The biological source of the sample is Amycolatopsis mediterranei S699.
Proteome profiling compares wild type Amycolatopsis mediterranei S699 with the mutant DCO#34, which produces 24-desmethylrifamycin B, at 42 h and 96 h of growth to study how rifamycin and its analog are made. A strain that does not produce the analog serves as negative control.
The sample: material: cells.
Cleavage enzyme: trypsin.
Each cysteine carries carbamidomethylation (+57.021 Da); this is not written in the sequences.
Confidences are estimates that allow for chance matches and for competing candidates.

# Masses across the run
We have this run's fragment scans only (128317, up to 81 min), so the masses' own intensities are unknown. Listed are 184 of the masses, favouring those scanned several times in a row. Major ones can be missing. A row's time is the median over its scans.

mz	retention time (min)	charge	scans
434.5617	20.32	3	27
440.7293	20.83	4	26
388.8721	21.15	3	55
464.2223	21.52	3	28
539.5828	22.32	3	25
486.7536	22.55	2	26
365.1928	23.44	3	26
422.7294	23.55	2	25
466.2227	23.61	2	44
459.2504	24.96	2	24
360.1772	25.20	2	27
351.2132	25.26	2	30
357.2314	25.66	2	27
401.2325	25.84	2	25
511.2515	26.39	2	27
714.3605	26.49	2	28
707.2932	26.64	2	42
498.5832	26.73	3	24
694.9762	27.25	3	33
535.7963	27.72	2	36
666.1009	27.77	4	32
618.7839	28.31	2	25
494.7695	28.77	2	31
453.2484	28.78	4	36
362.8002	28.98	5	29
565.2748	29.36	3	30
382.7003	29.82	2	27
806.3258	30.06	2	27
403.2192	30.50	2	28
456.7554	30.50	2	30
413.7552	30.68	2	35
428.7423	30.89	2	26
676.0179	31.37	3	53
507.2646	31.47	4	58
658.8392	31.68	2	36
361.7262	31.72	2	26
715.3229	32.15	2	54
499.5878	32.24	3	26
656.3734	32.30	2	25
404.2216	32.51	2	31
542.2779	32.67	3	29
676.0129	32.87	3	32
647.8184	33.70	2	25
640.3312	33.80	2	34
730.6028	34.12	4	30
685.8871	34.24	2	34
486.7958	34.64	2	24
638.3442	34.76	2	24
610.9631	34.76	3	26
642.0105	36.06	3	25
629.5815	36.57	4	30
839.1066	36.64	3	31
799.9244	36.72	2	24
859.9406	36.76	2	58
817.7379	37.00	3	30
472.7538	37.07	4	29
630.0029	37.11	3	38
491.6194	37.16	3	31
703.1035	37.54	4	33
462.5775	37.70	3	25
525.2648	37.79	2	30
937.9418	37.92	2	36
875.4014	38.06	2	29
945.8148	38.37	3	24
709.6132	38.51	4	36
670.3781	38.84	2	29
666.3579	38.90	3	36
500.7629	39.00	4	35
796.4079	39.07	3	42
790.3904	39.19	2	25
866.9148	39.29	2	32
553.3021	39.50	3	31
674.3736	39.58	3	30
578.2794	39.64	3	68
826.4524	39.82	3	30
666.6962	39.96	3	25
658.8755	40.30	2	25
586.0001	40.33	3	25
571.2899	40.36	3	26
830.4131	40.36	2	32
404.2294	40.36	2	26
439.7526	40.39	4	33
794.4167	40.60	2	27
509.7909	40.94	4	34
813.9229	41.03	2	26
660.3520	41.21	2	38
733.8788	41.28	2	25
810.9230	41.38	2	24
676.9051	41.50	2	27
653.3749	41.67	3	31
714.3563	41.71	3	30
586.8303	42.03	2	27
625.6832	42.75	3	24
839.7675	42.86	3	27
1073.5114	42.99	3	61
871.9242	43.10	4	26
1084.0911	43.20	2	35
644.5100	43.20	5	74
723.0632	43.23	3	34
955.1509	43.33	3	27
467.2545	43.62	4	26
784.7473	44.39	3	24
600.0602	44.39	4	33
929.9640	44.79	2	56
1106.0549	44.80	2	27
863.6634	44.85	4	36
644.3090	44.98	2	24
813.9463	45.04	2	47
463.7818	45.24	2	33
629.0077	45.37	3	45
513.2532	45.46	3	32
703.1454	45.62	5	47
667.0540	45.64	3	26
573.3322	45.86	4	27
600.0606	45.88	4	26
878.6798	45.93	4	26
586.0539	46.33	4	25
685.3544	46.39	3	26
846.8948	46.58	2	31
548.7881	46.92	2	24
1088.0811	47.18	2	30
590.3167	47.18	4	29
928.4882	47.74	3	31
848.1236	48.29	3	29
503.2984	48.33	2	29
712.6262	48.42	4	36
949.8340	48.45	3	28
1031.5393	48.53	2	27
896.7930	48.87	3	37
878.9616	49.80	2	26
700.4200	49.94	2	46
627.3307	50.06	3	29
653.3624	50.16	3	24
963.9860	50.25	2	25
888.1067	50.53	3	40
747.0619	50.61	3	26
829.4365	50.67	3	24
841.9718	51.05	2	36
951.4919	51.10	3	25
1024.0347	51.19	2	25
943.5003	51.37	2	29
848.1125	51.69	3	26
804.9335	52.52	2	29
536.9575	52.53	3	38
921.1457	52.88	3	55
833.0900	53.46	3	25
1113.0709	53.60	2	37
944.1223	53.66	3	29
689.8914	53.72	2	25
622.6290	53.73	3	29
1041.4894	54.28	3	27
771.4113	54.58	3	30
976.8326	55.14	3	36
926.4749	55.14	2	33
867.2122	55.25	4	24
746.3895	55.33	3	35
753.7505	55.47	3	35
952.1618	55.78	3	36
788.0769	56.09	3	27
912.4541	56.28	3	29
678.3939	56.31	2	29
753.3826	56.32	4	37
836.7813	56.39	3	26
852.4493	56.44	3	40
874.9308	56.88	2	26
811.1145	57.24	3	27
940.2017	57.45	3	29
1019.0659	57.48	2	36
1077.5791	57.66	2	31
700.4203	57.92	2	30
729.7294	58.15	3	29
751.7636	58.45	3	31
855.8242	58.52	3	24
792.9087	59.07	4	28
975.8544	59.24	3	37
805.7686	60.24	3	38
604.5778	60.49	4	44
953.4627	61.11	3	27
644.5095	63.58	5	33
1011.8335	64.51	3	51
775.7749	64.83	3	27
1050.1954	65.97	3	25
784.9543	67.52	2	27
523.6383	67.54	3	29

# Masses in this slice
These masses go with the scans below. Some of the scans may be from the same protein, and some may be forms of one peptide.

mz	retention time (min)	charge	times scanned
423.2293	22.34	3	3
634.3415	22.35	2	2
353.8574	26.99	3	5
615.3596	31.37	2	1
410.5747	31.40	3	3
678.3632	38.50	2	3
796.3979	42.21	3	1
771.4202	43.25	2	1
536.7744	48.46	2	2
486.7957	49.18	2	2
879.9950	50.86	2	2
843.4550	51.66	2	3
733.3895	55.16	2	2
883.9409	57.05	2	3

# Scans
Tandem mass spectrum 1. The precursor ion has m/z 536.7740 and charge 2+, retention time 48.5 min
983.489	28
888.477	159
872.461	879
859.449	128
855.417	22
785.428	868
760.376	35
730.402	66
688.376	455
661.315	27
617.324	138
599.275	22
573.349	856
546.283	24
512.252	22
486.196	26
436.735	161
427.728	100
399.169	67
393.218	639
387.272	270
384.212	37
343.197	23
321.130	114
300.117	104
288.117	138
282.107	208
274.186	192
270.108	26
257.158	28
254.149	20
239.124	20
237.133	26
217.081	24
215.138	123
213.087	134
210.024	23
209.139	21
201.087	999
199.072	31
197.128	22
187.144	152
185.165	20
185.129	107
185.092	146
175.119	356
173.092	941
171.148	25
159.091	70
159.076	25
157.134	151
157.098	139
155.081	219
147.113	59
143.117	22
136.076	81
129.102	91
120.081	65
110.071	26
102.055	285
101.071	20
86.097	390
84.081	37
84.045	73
Peak assignments:
  175.119 y1 +R
  274.186 y2 +V
  387.272 y3 +L
  573.349 y4 +W
  688.376 y5 +D
  785.428 y6 +P
  393.218 y6++
  872.461 y7 +S
  436.735 y7++
  201.087 b2 +AE
  288.117 b3 +S
  257.158 y2-NH3
  384.212 y6-H2O++
  427.728 y7-H2O++
  983.489 y8-H2O
  270.108 b3-H2O
  173.092 a2
  157.098 int(SP-CO)
  185.092 int(SP)
  199.072 int(ES-H2O)
  213.087 int(PD)
  217.081 int(ES)
  282.107 int(SPD-H2O)
  300.117 int(SPD)
  399.169 int(PDW)
  486.196 int(SPDW)
  512.252 int(PDWL)
  84.045 imm(E-H2O)
  86.097 imm(L/I)
  102.055 imm(E)
  159.091 imm(W)
Sequence: AESPDWLVR
Confidence: 0.99
Close rivals: none in contention

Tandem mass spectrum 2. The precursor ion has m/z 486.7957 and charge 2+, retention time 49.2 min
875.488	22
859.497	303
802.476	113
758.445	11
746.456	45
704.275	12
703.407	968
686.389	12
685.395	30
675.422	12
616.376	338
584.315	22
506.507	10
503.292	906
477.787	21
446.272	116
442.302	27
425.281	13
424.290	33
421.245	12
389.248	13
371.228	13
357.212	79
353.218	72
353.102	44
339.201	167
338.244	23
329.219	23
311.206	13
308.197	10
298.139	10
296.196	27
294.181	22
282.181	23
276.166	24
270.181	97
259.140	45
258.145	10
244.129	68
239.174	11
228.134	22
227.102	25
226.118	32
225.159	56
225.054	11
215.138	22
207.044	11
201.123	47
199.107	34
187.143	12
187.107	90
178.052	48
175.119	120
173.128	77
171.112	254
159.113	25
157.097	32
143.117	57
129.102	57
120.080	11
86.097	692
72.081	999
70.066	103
Peak assignments:
  175.119 y1 +R
  276.166 y2 +T
  389.248 y3 +L
  446.272 y4 +G
  503.292 y5 +G
  616.376 y6 +I
  703.407 y7 +S
  802.476 y8 +V
  859.497 y9 +G
  171.112 b2 +LG
  270.181 b3 +V
  357.212 b4 +S
  259.140 y2-NH3
  685.395 y7-H2O
  421.245 y9-H2O++
  339.201 b4-H2O
  143.117 a2
  329.219 a4
  477.787 precursor-H2O++
  129.102 int(GV-CO)
  157.097 int(GV)
  159.113 int(VS-CO)
  173.128 int(SI-CO)
  187.107 int(VS)
  187.143 int(LT-CO)
  201.123 int(SI)
  215.138 int(LT)
  226.118 int(GVS-H2O)
  228.134 int(IGG)
  244.129 int(GVS)
  258.145 int(SIG)
  72.081 imm(V)
  86.097 imm(L/I)
Sequence: LGVSIGGLTR
Confidence: 0.99
Close rivals: none in contention

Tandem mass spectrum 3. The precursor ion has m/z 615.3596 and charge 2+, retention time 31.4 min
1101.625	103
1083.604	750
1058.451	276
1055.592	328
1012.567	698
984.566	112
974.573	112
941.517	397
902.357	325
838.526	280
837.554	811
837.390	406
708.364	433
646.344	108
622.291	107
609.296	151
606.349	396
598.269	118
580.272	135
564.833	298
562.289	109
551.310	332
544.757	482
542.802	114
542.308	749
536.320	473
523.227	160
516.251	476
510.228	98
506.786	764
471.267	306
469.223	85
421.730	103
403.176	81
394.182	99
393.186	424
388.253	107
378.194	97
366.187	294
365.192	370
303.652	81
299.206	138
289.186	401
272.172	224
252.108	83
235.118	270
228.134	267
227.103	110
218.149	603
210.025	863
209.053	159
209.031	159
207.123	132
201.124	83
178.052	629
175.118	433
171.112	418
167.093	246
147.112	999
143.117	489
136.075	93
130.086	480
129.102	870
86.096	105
Peak assignments:
  147.112 y1 +K
  218.149 y2 +A
  289.186 y3 +A
  388.253 y4 +V
  974.573 y9
  536.320 y10++ +P
  564.833 y11++ +G
  393.186 b4
  646.344 b6 +PR
  421.730 b8++ +PV
  941.517 b9 +V
  471.267 b9++
  1012.567 b10 +A
  506.786 b10++
  1083.604 b11 +A
  542.308 b11++
  129.102 y1-H2O
  130.086 y1-NH3
  201.124 y2-NH3
  228.134 a3
  365.192 a4
  984.566 a10
  606.349 precursor-H2O++
  143.117 int(VA-CO)
  171.112 int(VA)
  207.123 int(PH-CO)
  235.118 int(PH)
Sequence: TGPHPRPVVAAK
Confidence: 0.99
Close rivals: none in contention

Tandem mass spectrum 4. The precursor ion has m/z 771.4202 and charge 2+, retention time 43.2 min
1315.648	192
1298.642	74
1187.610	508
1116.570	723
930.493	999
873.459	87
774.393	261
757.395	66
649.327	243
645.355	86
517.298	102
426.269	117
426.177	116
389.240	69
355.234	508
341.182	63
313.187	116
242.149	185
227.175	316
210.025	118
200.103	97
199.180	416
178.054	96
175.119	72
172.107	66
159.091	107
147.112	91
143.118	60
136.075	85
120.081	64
Peak assignments:
  147.112 y1 +K
  389.240 y3 +IE
  517.298 y5 +GA
  645.355 y6 +Q
  774.393 y7 +E
  873.459 y8 +V
  930.493 y9 +G
  1116.570 y10 +W
  1187.610 y11 +A
  1315.648 y12 +Q
  227.175 b2 +IL
  355.234 b3 +Q
  426.269 b4 +A
  1298.642 y12-NH3
  649.327 y12-H2O++
  199.180 a2
  172.107 int(QA-CO)
  200.103 int(QA)
  242.149 int(LQ)
  313.187 int(LQA)
  159.091 imm(W)
Sequence: ILQAWGVEQGAIEK
Confidence: 0.99
Close rivals: none in contention

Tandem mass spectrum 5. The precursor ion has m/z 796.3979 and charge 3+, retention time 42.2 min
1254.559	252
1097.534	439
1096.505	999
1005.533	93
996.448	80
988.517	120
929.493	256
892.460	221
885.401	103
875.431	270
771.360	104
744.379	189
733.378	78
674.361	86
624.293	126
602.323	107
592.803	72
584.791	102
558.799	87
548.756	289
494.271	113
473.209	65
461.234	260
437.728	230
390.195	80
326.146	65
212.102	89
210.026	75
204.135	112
Peak assignments:
  204.135 y2 +GK
  390.195 y4 +AD
  461.234 y5 +A
  624.293 y6 +Y
  771.360 y7 +F
  885.401 y8 +N
  1096.505 y10 +PN
  548.756 y10++
  1254.559 y12 +SA
  892.460 b9
  1005.533 b10 +L
  674.361 b7-NH3
  875.431 b9-NH3
  437.728 b9-H2O++
  988.517 b10-NH3
  494.271 b10-H2O++
  558.799 b11-NH3++
  212.102 int(PN)
  326.146 int(PNN)
  473.209 int(PNNF)
Sequence: QAGLHLASNLQSAPNNFYAADGK
Confidence: 0.90
Close rivals: none in contention

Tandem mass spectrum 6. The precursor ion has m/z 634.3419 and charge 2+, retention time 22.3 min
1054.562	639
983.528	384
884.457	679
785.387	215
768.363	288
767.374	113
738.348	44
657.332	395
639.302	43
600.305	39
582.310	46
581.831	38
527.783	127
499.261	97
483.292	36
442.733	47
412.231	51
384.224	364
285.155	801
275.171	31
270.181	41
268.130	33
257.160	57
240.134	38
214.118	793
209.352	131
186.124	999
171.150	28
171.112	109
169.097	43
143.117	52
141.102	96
Peak assignments:
  275.171 y2 +QK
  412.231 y3 +H
  499.261 y4 +S
  600.305 y5 +T
  657.332 y6 +G
  785.387 y7 +Q
  884.457 y8 +V
  442.733 y8++
  983.528 y9 +V
  1054.562 y10 +A
  527.783 y10++
  214.118 b2 +NV
  285.155 b3 +A
  384.224 b4 +V
  483.292 b5 +V
  767.374 y7-H2O
  768.363 y7-NH3
  268.130 b3-NH3
  186.124 a2
  257.160 a3
  143.117 int(VA-CO)
  171.112 int(VA)
  270.181 int(VAV)
Sequence: NVAVVQGTSHQK
Confidence: 0.99
Close rivals: none in contention

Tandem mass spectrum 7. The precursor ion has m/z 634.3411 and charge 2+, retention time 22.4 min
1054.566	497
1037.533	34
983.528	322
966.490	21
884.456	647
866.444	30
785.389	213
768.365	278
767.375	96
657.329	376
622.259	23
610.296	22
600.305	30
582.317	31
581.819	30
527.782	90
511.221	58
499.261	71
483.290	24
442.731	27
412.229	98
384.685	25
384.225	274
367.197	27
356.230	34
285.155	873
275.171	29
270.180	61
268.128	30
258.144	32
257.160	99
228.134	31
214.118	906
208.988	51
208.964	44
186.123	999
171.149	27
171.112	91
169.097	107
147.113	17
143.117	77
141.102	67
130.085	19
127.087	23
The same precursor as scan 6 and at about the same time. Shared peaks include that scan's y5, y6, y7, y8, y8++, y9, y10 and y10++.
Peak assignments:
  147.113 y1 +K
  275.171 y2 +Q
  412.229 y3 +H
  499.261 y4 +S
  600.305 y5 +T
  657.329 y6 +G
  785.389 y7 +Q
  884.456 y8 +V
  442.731 y8++
  983.528 y9 +V
  1054.566 y10 +A
  527.782 y10++
  214.118 b2 +NV
  285.155 b3 +A
  384.225 b4 +V
  483.290 b5 +V
  130.085 y1-NH3
  258.144 y2-NH3
  767.375 y7-H2O
  768.365 y7-NH3
  384.685 y7-NH3++
  866.444 y8-H2O
  966.490 y9-NH3
  1037.533 y10-NH3
  268.128 b3-NH3
  367.197 b4-NH3
  186.123 a2
  257.160 a3
  356.230 a4
  143.117 int(VA-CO)
  171.112 int(VA)
  228.134 int(VQ)
  270.180 int(VAV)
Sequence: NVAVVQGTSHQK
Confidence: 0.99
Close rivals: none in contention

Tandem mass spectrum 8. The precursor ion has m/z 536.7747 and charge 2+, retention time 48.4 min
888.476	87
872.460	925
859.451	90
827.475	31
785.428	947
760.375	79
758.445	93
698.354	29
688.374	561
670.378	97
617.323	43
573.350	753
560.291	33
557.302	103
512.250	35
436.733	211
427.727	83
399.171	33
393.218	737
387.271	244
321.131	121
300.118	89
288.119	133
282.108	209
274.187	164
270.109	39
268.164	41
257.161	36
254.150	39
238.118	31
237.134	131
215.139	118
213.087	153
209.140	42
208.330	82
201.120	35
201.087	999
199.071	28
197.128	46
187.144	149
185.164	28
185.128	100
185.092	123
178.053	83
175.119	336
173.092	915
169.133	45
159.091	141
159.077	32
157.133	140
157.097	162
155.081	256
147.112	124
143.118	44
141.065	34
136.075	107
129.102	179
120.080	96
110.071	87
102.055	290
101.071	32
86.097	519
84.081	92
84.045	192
The same precursor as scan 1 and at about the same time. Recurring here: that scan's y2, y3, y4, y5, y6, y6++, y7 and y7++.
Peak assignments:
  175.119 y1 +R
  274.187 y2 +V
  387.271 y3 +L
  573.350 y4 +W
  688.374 y5 +D
  785.428 y6 +P
  393.218 y6++
  872.460 y7 +S
  436.733 y7++
  201.087 b2 +AE
  288.119 b3 +S
  257.161 y2-NH3
  427.727 y7-H2O++
  270.109 b3-H2O
  173.092 a2
  157.097 int(SP-CO)
  185.092 int(SP)
  213.087 int(PD)
  282.108 int(SPD-H2O)
  300.118 int(SPD)
  512.250 int(PDWL)
  84.045 imm(E-H2O)
  86.097 imm(L/I)
  102.055 imm(E)
  159.091 imm(W)
Sequence: AESPDWLVR
Confidence: 0.99
Close rivals: none in contention

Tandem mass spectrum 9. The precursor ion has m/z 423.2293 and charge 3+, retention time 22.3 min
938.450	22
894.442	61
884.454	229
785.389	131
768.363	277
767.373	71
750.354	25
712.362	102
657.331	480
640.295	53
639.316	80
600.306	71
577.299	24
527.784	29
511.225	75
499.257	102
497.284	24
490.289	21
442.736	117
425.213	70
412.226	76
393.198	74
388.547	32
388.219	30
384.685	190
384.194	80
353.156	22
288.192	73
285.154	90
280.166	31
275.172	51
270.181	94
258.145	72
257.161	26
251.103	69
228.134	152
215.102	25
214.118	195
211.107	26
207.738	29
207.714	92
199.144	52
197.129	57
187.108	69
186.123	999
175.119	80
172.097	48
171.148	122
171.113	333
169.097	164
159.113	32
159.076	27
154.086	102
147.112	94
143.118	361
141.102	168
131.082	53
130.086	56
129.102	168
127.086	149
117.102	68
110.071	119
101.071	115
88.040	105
Same neutral mass as scan 7, in a different charge state and at about the same time. The peaks in common include scan 7's y3, y4, y5, y6, y7, y8, y8++ and y10++.
Peak assignments:
  147.112 y1 +K
  275.172 y2 +Q
  412.226 y3 +H
  499.257 y4 +S
  600.306 y5 +T
  657.331 y6 +G
  785.389 y7 +Q
  393.198 y7++
  884.454 y8 +V
  442.736 y8++
  527.784 y10++ +AV
  214.118 b2 +NV
  285.154 b3 +A
  129.102 y1-H2O
  130.086 y1-NH3
  258.145 y2-NH3
  639.316 y6-H2O
  640.295 y6-NH3
  767.373 y7-H2O
  768.363 y7-NH3
  384.194 y7-H2O++
  384.685 y7-NH3++
  186.123 a2
  257.161 a3
  131.082 int(GT-CO)
  143.118 int(VA-CO)
  159.076 int(GT)
  171.113 int(VA)
  171.148 int(VV-CO)
  199.144 int(VV)
  228.134 int(VQ)
  270.181 int(VAV)
  353.156 int(SHQ)
  101.071 imm(Q)
  110.071 imm(H)
Sequence: NVAVVQGTSHQK
Confidence: 0.99
Close rivals: none in contention

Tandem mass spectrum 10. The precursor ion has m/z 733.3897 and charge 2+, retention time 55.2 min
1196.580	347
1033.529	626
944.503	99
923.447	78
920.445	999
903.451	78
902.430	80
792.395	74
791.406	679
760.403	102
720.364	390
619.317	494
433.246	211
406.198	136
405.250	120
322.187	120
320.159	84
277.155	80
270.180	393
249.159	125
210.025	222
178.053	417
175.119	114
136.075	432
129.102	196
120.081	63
Peak assignments:
  175.119 y1 +R
  322.187 y2 +F
  619.317 y5 +PAE
  720.364 y6 +T
  791.406 y7 +A
  920.445 y8 +E
  1033.529 y9 +L
  1196.580 y10 +Y
  270.180 b3 +LGV
  433.246 b4 +Y
  944.503 b9
  902.430 y8-H2O
  405.250 a4
  249.159 int(YL-CO)
  277.155 int(YL)
  320.159 int(GVY)
  406.198 int(YLE)
  120.081 imm(F)
  136.075 imm(Y)
Sequence: LGVYLEATPAEFR
Confidence: 0.99
Close rivals: none in contention

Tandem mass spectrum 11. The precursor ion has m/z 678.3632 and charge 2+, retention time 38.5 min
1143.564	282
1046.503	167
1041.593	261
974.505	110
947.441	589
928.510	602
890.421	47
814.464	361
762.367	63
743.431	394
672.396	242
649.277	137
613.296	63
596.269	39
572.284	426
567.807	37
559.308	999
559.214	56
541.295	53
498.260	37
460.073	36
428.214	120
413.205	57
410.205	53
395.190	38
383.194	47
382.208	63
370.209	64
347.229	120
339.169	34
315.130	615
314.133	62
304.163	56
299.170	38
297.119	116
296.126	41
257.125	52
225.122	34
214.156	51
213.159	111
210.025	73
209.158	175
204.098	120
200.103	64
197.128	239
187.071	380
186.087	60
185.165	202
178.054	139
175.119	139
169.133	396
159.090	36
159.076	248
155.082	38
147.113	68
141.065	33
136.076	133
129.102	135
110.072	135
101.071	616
Peak assignments:
  147.113 y1 +K
  347.229 y3 +TV
  559.308 y5 +PD
  672.396 y6 +L
  743.431 y7 +A
  814.464 y8 +A
  928.510 y9 +N
  1041.593 y10 +L
  187.071 b2 +DA
  315.130 b3 +Q
  428.214 b4 +L
  613.296 b6 +NA
  129.102 y1-H2O
  541.295 y5-H2O
  297.119 b3-H2O
  410.205 b4-H2O
  596.269 b6-NH3
  159.076 a2
  186.087 int(NA)
  200.103 int(AQ)
  257.125 int(NAA)
  296.126 int(PDT-H2O)
  299.170 int(LNA)
  314.133 int(PDT)
  370.209 int(LNAA)
  413.205 int(PDTV)
  101.071 imm(Q)
Sequence: DAQLNAALPDTVK
Confidence: 0.99
Close rivals: none in contention
Probable second peptide in the scan: VLPVGQLTDEER [z=2] - y1 175.119, b2 213.159, y2 304.163, y5 649.277, y6 762.367, y7 890.421, y8 947.441, y10 1143.564

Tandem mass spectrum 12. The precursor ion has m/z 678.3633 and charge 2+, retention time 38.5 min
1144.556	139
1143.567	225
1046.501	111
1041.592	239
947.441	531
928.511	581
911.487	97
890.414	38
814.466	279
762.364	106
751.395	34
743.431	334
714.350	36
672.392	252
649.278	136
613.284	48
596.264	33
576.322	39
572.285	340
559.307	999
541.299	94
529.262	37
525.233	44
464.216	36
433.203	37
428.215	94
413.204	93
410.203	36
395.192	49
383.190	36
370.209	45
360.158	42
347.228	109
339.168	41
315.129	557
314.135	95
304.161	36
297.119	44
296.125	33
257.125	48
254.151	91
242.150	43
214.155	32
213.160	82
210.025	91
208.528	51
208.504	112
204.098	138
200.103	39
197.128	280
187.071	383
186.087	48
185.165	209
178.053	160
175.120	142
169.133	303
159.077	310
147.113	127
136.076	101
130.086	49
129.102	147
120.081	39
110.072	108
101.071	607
Same precursor as scan 11 and at about the same time. Shared peaks include scan 11's y1, y3, y5, y6, y7, y8, y9 and y10.
Peak assignments:
  147.113 y1 +K
  347.228 y3 +TV
  559.307 y5 +PD
  672.392 y6 +L
  743.431 y7 +A
  814.466 y8 +A
  928.511 y9 +N
  1041.592 y10 +L
  187.071 b2 +DA
  315.129 b3 +Q
  428.215 b4 +L
  129.102 y1-H2O
  130.086 y1-NH3
  541.299 y5-H2O
  911.487 y9-NH3
  576.322 y11-H2O++
  297.119 b3-H2O
  410.203 b4-H2O
  525.233 b5-NH3
  596.264 b6-NH3
  159.077 a2
  186.087 int(NA)
  200.103 int(AQ)
  214.155 int(QL-CO)
  242.150 int(QL)
  257.125 int(NAA)
  296.125 int(PDT-H2O)
  314.135 int(PDT)
  370.209 int(LNAA)
  413.204 int(PDTV)
  101.071 imm(Q)
Sequence: DAQLNAALPDTVK
Confidence: 0.99
Close rivals: none in contention
Probable second peptide in the scan: VLPVGQLTDEER [z=2] - y1 175.120, b2 213.160, y2 304.161, y3 433.203, y5 649.278, y6 762.364, y8 947.441, y10 1143.567

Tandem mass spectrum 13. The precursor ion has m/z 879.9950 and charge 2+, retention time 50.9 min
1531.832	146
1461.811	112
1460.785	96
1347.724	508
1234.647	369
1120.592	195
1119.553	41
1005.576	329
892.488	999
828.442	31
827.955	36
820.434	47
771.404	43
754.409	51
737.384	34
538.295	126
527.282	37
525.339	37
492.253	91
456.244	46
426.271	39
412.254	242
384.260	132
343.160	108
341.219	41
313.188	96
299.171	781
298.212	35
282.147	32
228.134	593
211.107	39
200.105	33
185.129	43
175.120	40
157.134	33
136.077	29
Peak assignments:
  175.120 y1 +R
  538.295 y4 +YIS
  892.488 y8
  1005.576 y9 +L
  1120.592 y10 +D
  1234.647 y11 +N
  1347.724 y12 +L
  1460.785 y13 +I
  1531.832 y14 +A
  228.134 b2 +VQ
  299.171 b3 +A
  412.254 b4 +I
  525.339 b5 +L
  754.409 b7 +ND
  211.107 b2-NH3
  282.147 b3-NH3
  737.384 b7-NH3
  384.260 a4
  157.134 int(AI-CO)
  185.129 int(AI)
  200.105 int(QA)
  298.212 int(AIL)
  313.188 int(QAI)
  341.219 int(ILN)
  343.160 int(LND)
  426.271 int(QAIL)
  456.244 int(ILND)
  136.077 imm(Y)
Sequence: VQAILNDLPSAVYISR
Confidence: 0.99
Close rivals: none in contention

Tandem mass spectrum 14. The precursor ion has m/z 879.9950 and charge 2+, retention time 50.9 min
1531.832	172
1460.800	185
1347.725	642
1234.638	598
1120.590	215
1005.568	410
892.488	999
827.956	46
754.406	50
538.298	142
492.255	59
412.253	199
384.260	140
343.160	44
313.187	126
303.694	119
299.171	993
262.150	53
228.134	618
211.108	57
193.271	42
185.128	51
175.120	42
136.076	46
The same precursor as scan 13 and at about the same time. The peaks in common include that scan's y4, y8, y9, y10, y11, y12, y13 and y14.
Peak assignments:
  175.120 y1 +R
  262.150 y2 +S
  538.298 y4 +YI
  892.488 y8
  1005.568 y9 +L
  1120.590 y10 +D
  1234.638 y11 +N
  1347.725 y12 +L
  1460.800 y13 +I
  1531.832 y14 +A
  228.134 b2 +VQ
  299.171 b3 +A
  412.253 b4 +I
  754.406 b7 +LND
  211.108 b2-NH3
  384.260 a4
  185.128 int(AI)
  313.187 int(QAI)
  343.160 int(LND)
  136.076 imm(Y)
Sequence: VQAILNDLPSAVYISR
Confidence: 0.99
Close rivals: none in contention

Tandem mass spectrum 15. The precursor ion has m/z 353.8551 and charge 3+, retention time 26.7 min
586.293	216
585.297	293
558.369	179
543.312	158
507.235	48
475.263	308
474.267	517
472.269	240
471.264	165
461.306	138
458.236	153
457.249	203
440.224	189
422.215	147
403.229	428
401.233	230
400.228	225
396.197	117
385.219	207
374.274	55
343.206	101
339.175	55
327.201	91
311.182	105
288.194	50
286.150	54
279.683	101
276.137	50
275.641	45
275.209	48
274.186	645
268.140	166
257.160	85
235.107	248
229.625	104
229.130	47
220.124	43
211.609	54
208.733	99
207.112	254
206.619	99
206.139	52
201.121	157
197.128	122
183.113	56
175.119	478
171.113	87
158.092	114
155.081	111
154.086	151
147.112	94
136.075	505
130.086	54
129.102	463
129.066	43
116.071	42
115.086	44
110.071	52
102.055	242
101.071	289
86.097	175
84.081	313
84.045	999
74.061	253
Peak assignments:
  175.119 y1 +R
  274.186 y2 +V
  403.229 y3 +E
  474.267 y4 +A
  286.150 b2 +ER
  458.236 b4 +AT
  586.293 b5 +Q
  158.092 y1-NH3
  257.160 y2-NH3
  385.219 y3-H2O
  585.297 y5-NH3
  268.140 b2-H2O
  339.175 b3-H2O
  440.224 b4-H2O
  102.055 a1
  457.249 int(RATQ)
  74.061 imm(T)
  84.045 imm(E-H2O)
  101.071 imm(Q)
Sequence: ERATQAEVR
Confidence: 0.99
Close rivals: none in contention

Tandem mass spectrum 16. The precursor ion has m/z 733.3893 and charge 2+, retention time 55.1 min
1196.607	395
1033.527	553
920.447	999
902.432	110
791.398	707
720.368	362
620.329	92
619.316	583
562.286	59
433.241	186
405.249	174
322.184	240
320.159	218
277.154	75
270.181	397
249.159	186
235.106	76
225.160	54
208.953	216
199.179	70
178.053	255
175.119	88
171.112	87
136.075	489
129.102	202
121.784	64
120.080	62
The same precursor as scan 10 and at about the same time. Recurring here: that scan's y1, y2, y5, y6, y7, y8, y9 and y10.
Peak assignments:
  175.119 y1 +R
  322.184 y2 +F
  619.316 y5 +PAE
  720.368 y6 +T
  791.398 y7 +A
  920.447 y8 +E
  1033.527 y9 +L
  1196.607 y10 +Y
  171.112 b2 +LG
  270.181 b3 +V
  433.241 b4 +Y
  902.432 y8-H2O
  405.249 a4
  249.159 int(YL-CO)
  277.154 int(YL)
  320.159 int(GVY)
  120.080 imm(F)
  136.075 imm(Y)
Sequence: LGVYLEATPAEFR
Confidence: 0.99
Close rivals: none in contention

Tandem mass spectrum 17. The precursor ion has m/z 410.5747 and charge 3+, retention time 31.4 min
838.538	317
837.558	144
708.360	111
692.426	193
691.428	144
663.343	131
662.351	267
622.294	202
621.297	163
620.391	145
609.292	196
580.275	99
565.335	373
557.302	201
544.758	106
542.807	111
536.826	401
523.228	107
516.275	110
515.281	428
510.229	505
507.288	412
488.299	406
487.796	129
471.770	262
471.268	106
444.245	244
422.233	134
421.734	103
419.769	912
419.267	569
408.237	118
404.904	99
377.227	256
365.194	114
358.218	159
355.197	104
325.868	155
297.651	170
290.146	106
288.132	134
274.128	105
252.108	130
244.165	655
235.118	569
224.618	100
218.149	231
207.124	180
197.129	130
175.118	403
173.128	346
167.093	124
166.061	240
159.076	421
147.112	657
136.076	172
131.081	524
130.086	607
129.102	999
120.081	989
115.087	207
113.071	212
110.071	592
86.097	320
The same neutral mass as scan 3, in a different charge state and at about the same time. Recurring here: that scan's b8++, b9++, y1 and y2.
Peak assignments:
  147.112 y1 +K
  218.149 y2 +A
  244.165 y5++ +VVA
  419.267 y8++ +PRP
  487.796 y9++ +H
  159.076 b2 +TG
  421.734 b8++
  471.268 b9++ +V
  129.102 y1-H2O
  130.086 y1-NH3
  131.081 a2
  110.071 imm(H)
Sequence: TGPHPRPVVAAK
Confidence: 0.99
Close rivals: none in contention

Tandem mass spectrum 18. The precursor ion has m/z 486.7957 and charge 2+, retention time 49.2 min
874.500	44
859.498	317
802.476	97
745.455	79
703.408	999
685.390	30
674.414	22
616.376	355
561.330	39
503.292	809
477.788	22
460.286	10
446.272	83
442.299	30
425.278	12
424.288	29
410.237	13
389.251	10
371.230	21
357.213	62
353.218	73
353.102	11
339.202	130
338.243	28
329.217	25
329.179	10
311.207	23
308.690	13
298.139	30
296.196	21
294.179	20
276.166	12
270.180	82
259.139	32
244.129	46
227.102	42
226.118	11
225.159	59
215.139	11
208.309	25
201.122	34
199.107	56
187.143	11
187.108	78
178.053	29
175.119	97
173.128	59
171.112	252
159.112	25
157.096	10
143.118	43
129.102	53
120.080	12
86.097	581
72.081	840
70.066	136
The same precursor as scan 2 and at about the same time. Shared peaks include that scan's y2, y3, y4, y5, y6, y7, y8 and y9.
Peak assignments:
  175.119 y1 +R
  276.166 y2 +T
  389.251 y3 +L
  446.272 y4 +G
  503.292 y5 +G
  616.376 y6 +I
  308.690 y6++
  703.408 y7 +S
  802.476 y8 +V
  859.498 y9 +G
  171.112 b2 +LG
  270.180 b3 +V
  357.213 b4 +S
  259.139 y2-NH3
  339.202 b4-H2O
  143.118 a2
  329.217 a4
  477.788 precursor-H2O++
  129.102 int(GV-CO)
  157.096 int(GV)
  159.112 int(VS-CO)
  173.128 int(SI-CO)
  187.108 int(VS)
  187.143 int(LT-CO)
  201.122 int(SI)
  215.139 int(LT)
  226.118 int(GVS-H2O)
  244.129 int(GVS)
  329.179 int(GGLT)
  72.081 imm(V)
  86.097 imm(L/I)
Sequence: LGVSIGGLTR
Confidence: 0.99
Close rivals: none in contention

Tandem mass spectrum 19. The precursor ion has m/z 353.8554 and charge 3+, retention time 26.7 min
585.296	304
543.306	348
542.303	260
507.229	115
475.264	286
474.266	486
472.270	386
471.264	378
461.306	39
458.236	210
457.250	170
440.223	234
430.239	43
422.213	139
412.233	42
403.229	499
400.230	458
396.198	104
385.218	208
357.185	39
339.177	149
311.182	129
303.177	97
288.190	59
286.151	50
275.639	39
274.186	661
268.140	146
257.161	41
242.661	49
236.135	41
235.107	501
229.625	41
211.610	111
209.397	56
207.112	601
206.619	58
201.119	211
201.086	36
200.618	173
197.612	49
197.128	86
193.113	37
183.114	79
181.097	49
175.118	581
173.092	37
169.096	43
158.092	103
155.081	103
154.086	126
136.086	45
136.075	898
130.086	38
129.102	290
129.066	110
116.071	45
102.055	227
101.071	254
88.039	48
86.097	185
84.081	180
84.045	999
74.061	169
Same precursor as scan 15 and at about the same time. Recurring here: that scan's b2, b4, y1, y2, y3 and y4.
Peak assignments:
  175.118 y1 +R
  274.186 y2 +V
  403.229 y3 +E
  474.266 y4 +A
  286.151 b2 +ER
  357.185 b3 +A
  458.236 b4 +T
  229.625 b4++
  158.092 y1-NH3
  257.161 y2-NH3
  385.218 y3-H2O
  193.113 y3-H2O++
  585.296 y5-NH3
  457.250 y8-NH3++
  268.140 b2-H2O
  339.177 b3-H2O
  440.223 b4-H2O
  102.055 a1
  430.239 a4
  74.061 imm(T)
  84.045 imm(E-H2O)
  101.071 imm(Q)
Sequence: ERATQAEVR
Confidence: 0.99
Close rivals: none in contention

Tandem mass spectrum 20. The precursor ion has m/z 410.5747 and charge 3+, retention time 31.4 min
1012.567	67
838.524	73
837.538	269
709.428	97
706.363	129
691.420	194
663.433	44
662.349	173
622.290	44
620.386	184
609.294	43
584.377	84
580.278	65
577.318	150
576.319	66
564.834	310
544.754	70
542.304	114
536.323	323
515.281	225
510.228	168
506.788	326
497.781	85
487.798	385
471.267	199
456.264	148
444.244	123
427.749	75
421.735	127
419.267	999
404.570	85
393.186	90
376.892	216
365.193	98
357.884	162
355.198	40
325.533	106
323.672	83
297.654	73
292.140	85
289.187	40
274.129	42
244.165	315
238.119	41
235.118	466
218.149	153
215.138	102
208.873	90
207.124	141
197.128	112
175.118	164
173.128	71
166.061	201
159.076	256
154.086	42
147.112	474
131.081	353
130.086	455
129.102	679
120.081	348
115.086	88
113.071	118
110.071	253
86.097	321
Same precursor as scan 17 and at about the same time. The peaks in common include scan 17's b2, b8++, b9++, y1, y2, y5++, y8++ and y9++.
Peak assignments:
  147.112 y1 +K
  218.149 y2 +A
  289.187 y3 +A
  244.165 y5++ +VV
  584.377 y6 +P
  419.267 y8++ +PR
  487.798 y9++ +H
  325.533 y9+++
  536.323 y10++ +P
  357.884 y10+++
  564.834 y11++ +G
  376.892 y11+++
  159.076 b2 +TG
  393.186 b4 +PH
  323.672 b6++ +PR
  421.735 b8++ +PV
  471.267 b9++ +V
  1012.567 b10 +A
  506.788 b10++
  542.304 b11++ +A
  129.102 y1-H2O
  130.086 y1-NH3
  238.119 b3-H2O
  497.781 b10-H2O++
  131.081 a2
  365.193 a4
  404.570 precursor-H2O+++
  197.128 int(PV)
  207.124 int(PH-CO)
  235.118 int(PH)
  292.140 int(GPH)
  620.386 int(PRPVVA)
  110.071 imm(H)
Sequence: TGPHPRPVVAAK
Confidence: 0.99
Close rivals: none in contention

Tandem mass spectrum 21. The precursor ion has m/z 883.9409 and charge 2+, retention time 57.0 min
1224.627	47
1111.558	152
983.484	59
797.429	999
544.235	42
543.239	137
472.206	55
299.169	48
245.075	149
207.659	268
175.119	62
Peak assignments:
  175.119 y1 +R
  797.429 y6
  983.484 y8 +AD
  1111.558 y9 +Q
  1224.627 y10 +L
  245.075 b2 +DE
  472.206 b4 +LN
  543.239 b5 +A
  299.169 int(LNA)
Sequence: DELNALQADPPEWLR
Confidence: 0.99
Close rivals: none in contention

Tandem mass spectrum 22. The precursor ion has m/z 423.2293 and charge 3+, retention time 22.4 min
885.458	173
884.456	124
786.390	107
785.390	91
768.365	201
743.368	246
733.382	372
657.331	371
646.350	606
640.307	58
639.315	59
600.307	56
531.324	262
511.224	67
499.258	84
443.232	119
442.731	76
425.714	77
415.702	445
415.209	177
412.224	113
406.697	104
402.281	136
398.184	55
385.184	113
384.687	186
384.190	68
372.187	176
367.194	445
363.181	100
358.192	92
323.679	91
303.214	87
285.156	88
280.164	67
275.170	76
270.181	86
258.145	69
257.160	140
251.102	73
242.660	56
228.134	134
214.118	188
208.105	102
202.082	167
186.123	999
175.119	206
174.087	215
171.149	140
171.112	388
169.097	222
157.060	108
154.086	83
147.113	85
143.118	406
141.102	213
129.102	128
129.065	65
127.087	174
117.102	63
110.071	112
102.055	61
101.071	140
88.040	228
Same precursor as scan 9 and at about the same time. Shared peaks include scan 9's y2, y3, y4, y5, y6, y7, y8 and y8++.
Peak assignments:
  147.113 y1 +K
  275.170 y2 +Q
  412.224 y3 +H
  499.258 y4 +S
  600.307 y5 +T
  657.331 y6 +G
  785.390 y7 +Q
  884.456 y8 +V
  442.731 y8++
  214.118 b2 +NV
  285.156 b3 +A
  129.102 y1-H2O
  258.145 y2-NH3
  639.315 y6-H2O
  640.307 y6-NH3
  768.365 y7-NH3
  384.190 y7-H2O++
  384.687 y7-NH3++
  367.194 b4-NH3
  186.123 a2
  257.160 a3
  270.181 int(VAV)
  101.071 imm(Q)
  110.071 imm(H)
Sequence: NVAVVQGTSHQK
Confidence: 0.99
Close rivals: none in contention

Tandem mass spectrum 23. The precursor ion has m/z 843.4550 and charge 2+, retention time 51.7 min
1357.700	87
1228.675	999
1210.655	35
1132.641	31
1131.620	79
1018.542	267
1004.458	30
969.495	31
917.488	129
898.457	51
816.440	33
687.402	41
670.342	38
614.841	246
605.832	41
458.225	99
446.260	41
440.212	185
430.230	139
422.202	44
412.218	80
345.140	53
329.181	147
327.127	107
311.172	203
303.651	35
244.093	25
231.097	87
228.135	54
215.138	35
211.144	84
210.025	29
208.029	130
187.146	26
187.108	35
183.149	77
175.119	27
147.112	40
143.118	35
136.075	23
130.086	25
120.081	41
Peak assignments:
  147.112 y1 +K
  446.260 y4 +DAL
  687.402 y6 +QI
  816.440 y7 +E
  917.488 y8 +T
  1018.542 y9 +T
  1131.620 y10 +L
  1228.675 y11 +P
  614.841 y11++
  1357.700 y12 +E
  228.135 b3 +GGI
  329.181 b4 +T
  458.225 b5 +E
  130.086 y1-NH3
  1210.655 y11-H2O
  605.832 y11-H2O++
  311.172 b4-H2O
  440.212 b5-H2O
  430.230 a5
  183.149 int(PL-CO)
  211.144 int(PL)
  215.138 int(IT)
  231.097 int(TE)
  670.342 int(PLTTEQ)
Sequence: GGITEPLTTEQIDALK
Confidence: 0.99
Close rivals: none in contention

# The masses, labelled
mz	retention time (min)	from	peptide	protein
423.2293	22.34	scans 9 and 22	NVAVVQGTSHQK	ABC transporter substrate-binding protein (A0A9R0NSY1)
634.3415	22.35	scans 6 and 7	NVAVVQGTSHQK	ABC transporter substrate-binding protein (A0A9R0NSY1)
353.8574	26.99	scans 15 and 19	ERATQAEVR	Uncharacterized protein (A0A9R0UBT2)
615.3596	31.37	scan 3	TGPHPRPVVAAK	Uncharacterized protein (A0A9R0UBT2)
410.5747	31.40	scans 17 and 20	TGPHPRPVVAAK	Uncharacterized protein (A0A9R0UBT2)
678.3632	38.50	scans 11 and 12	DAQLNAALPDTVK	ABC transporter substrate-binding protein (A0A9R0NSY1)
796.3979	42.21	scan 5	QAGLHLASNLQSAPNNFYAADGK	ABC transporter substrate-binding protein (A0A9R0NSY1)
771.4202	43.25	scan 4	ILQAWGVEQGAIEK	ABC transporter substrate-binding protein (A0A9R0NSY1)
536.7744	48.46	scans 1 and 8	AESPDWLVR	Uncharacterized protein (A0A9R0UBT2)
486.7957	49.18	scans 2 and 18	LGVSIGGLTR	Uncharacterized protein (A0A9R0UBT2)
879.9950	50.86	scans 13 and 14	VQAILNDLPSAVYISR	ABC transporter substrate-binding protein (A0A9R0NSY1)
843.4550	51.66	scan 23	GGITEPLTTEQIDALK	Uncharacterized protein (A0A9R0UBT2)
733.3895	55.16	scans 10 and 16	LGVYLEATPAEFR	Uncharacterized protein (A0A9R0UBT2)
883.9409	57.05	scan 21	DELNALQADPPEWLR	Uncharacterized protein (A0A9R0UBT2)

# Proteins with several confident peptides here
- Scans 1, 2, 3, 8, 10, 15, 16, 17, 18, 19, 20, 21 and 23: 7 peptides of Uncharacterized protein (RAM_32785, A0A9R0UBT2). These scans cover residues 27-39, 46-60 and 65-120 of its 131 residues.
- Scans 4, 5, 6, 7, 9, 11, 12, 13, 14 and 22: 5 peptides of ABC transporter substrate-binding protein (RAM_07615, A0A9R0NSY1). These scans cover residues 56-91, 180-191, 228-243 and 295-308 of its 315 residues.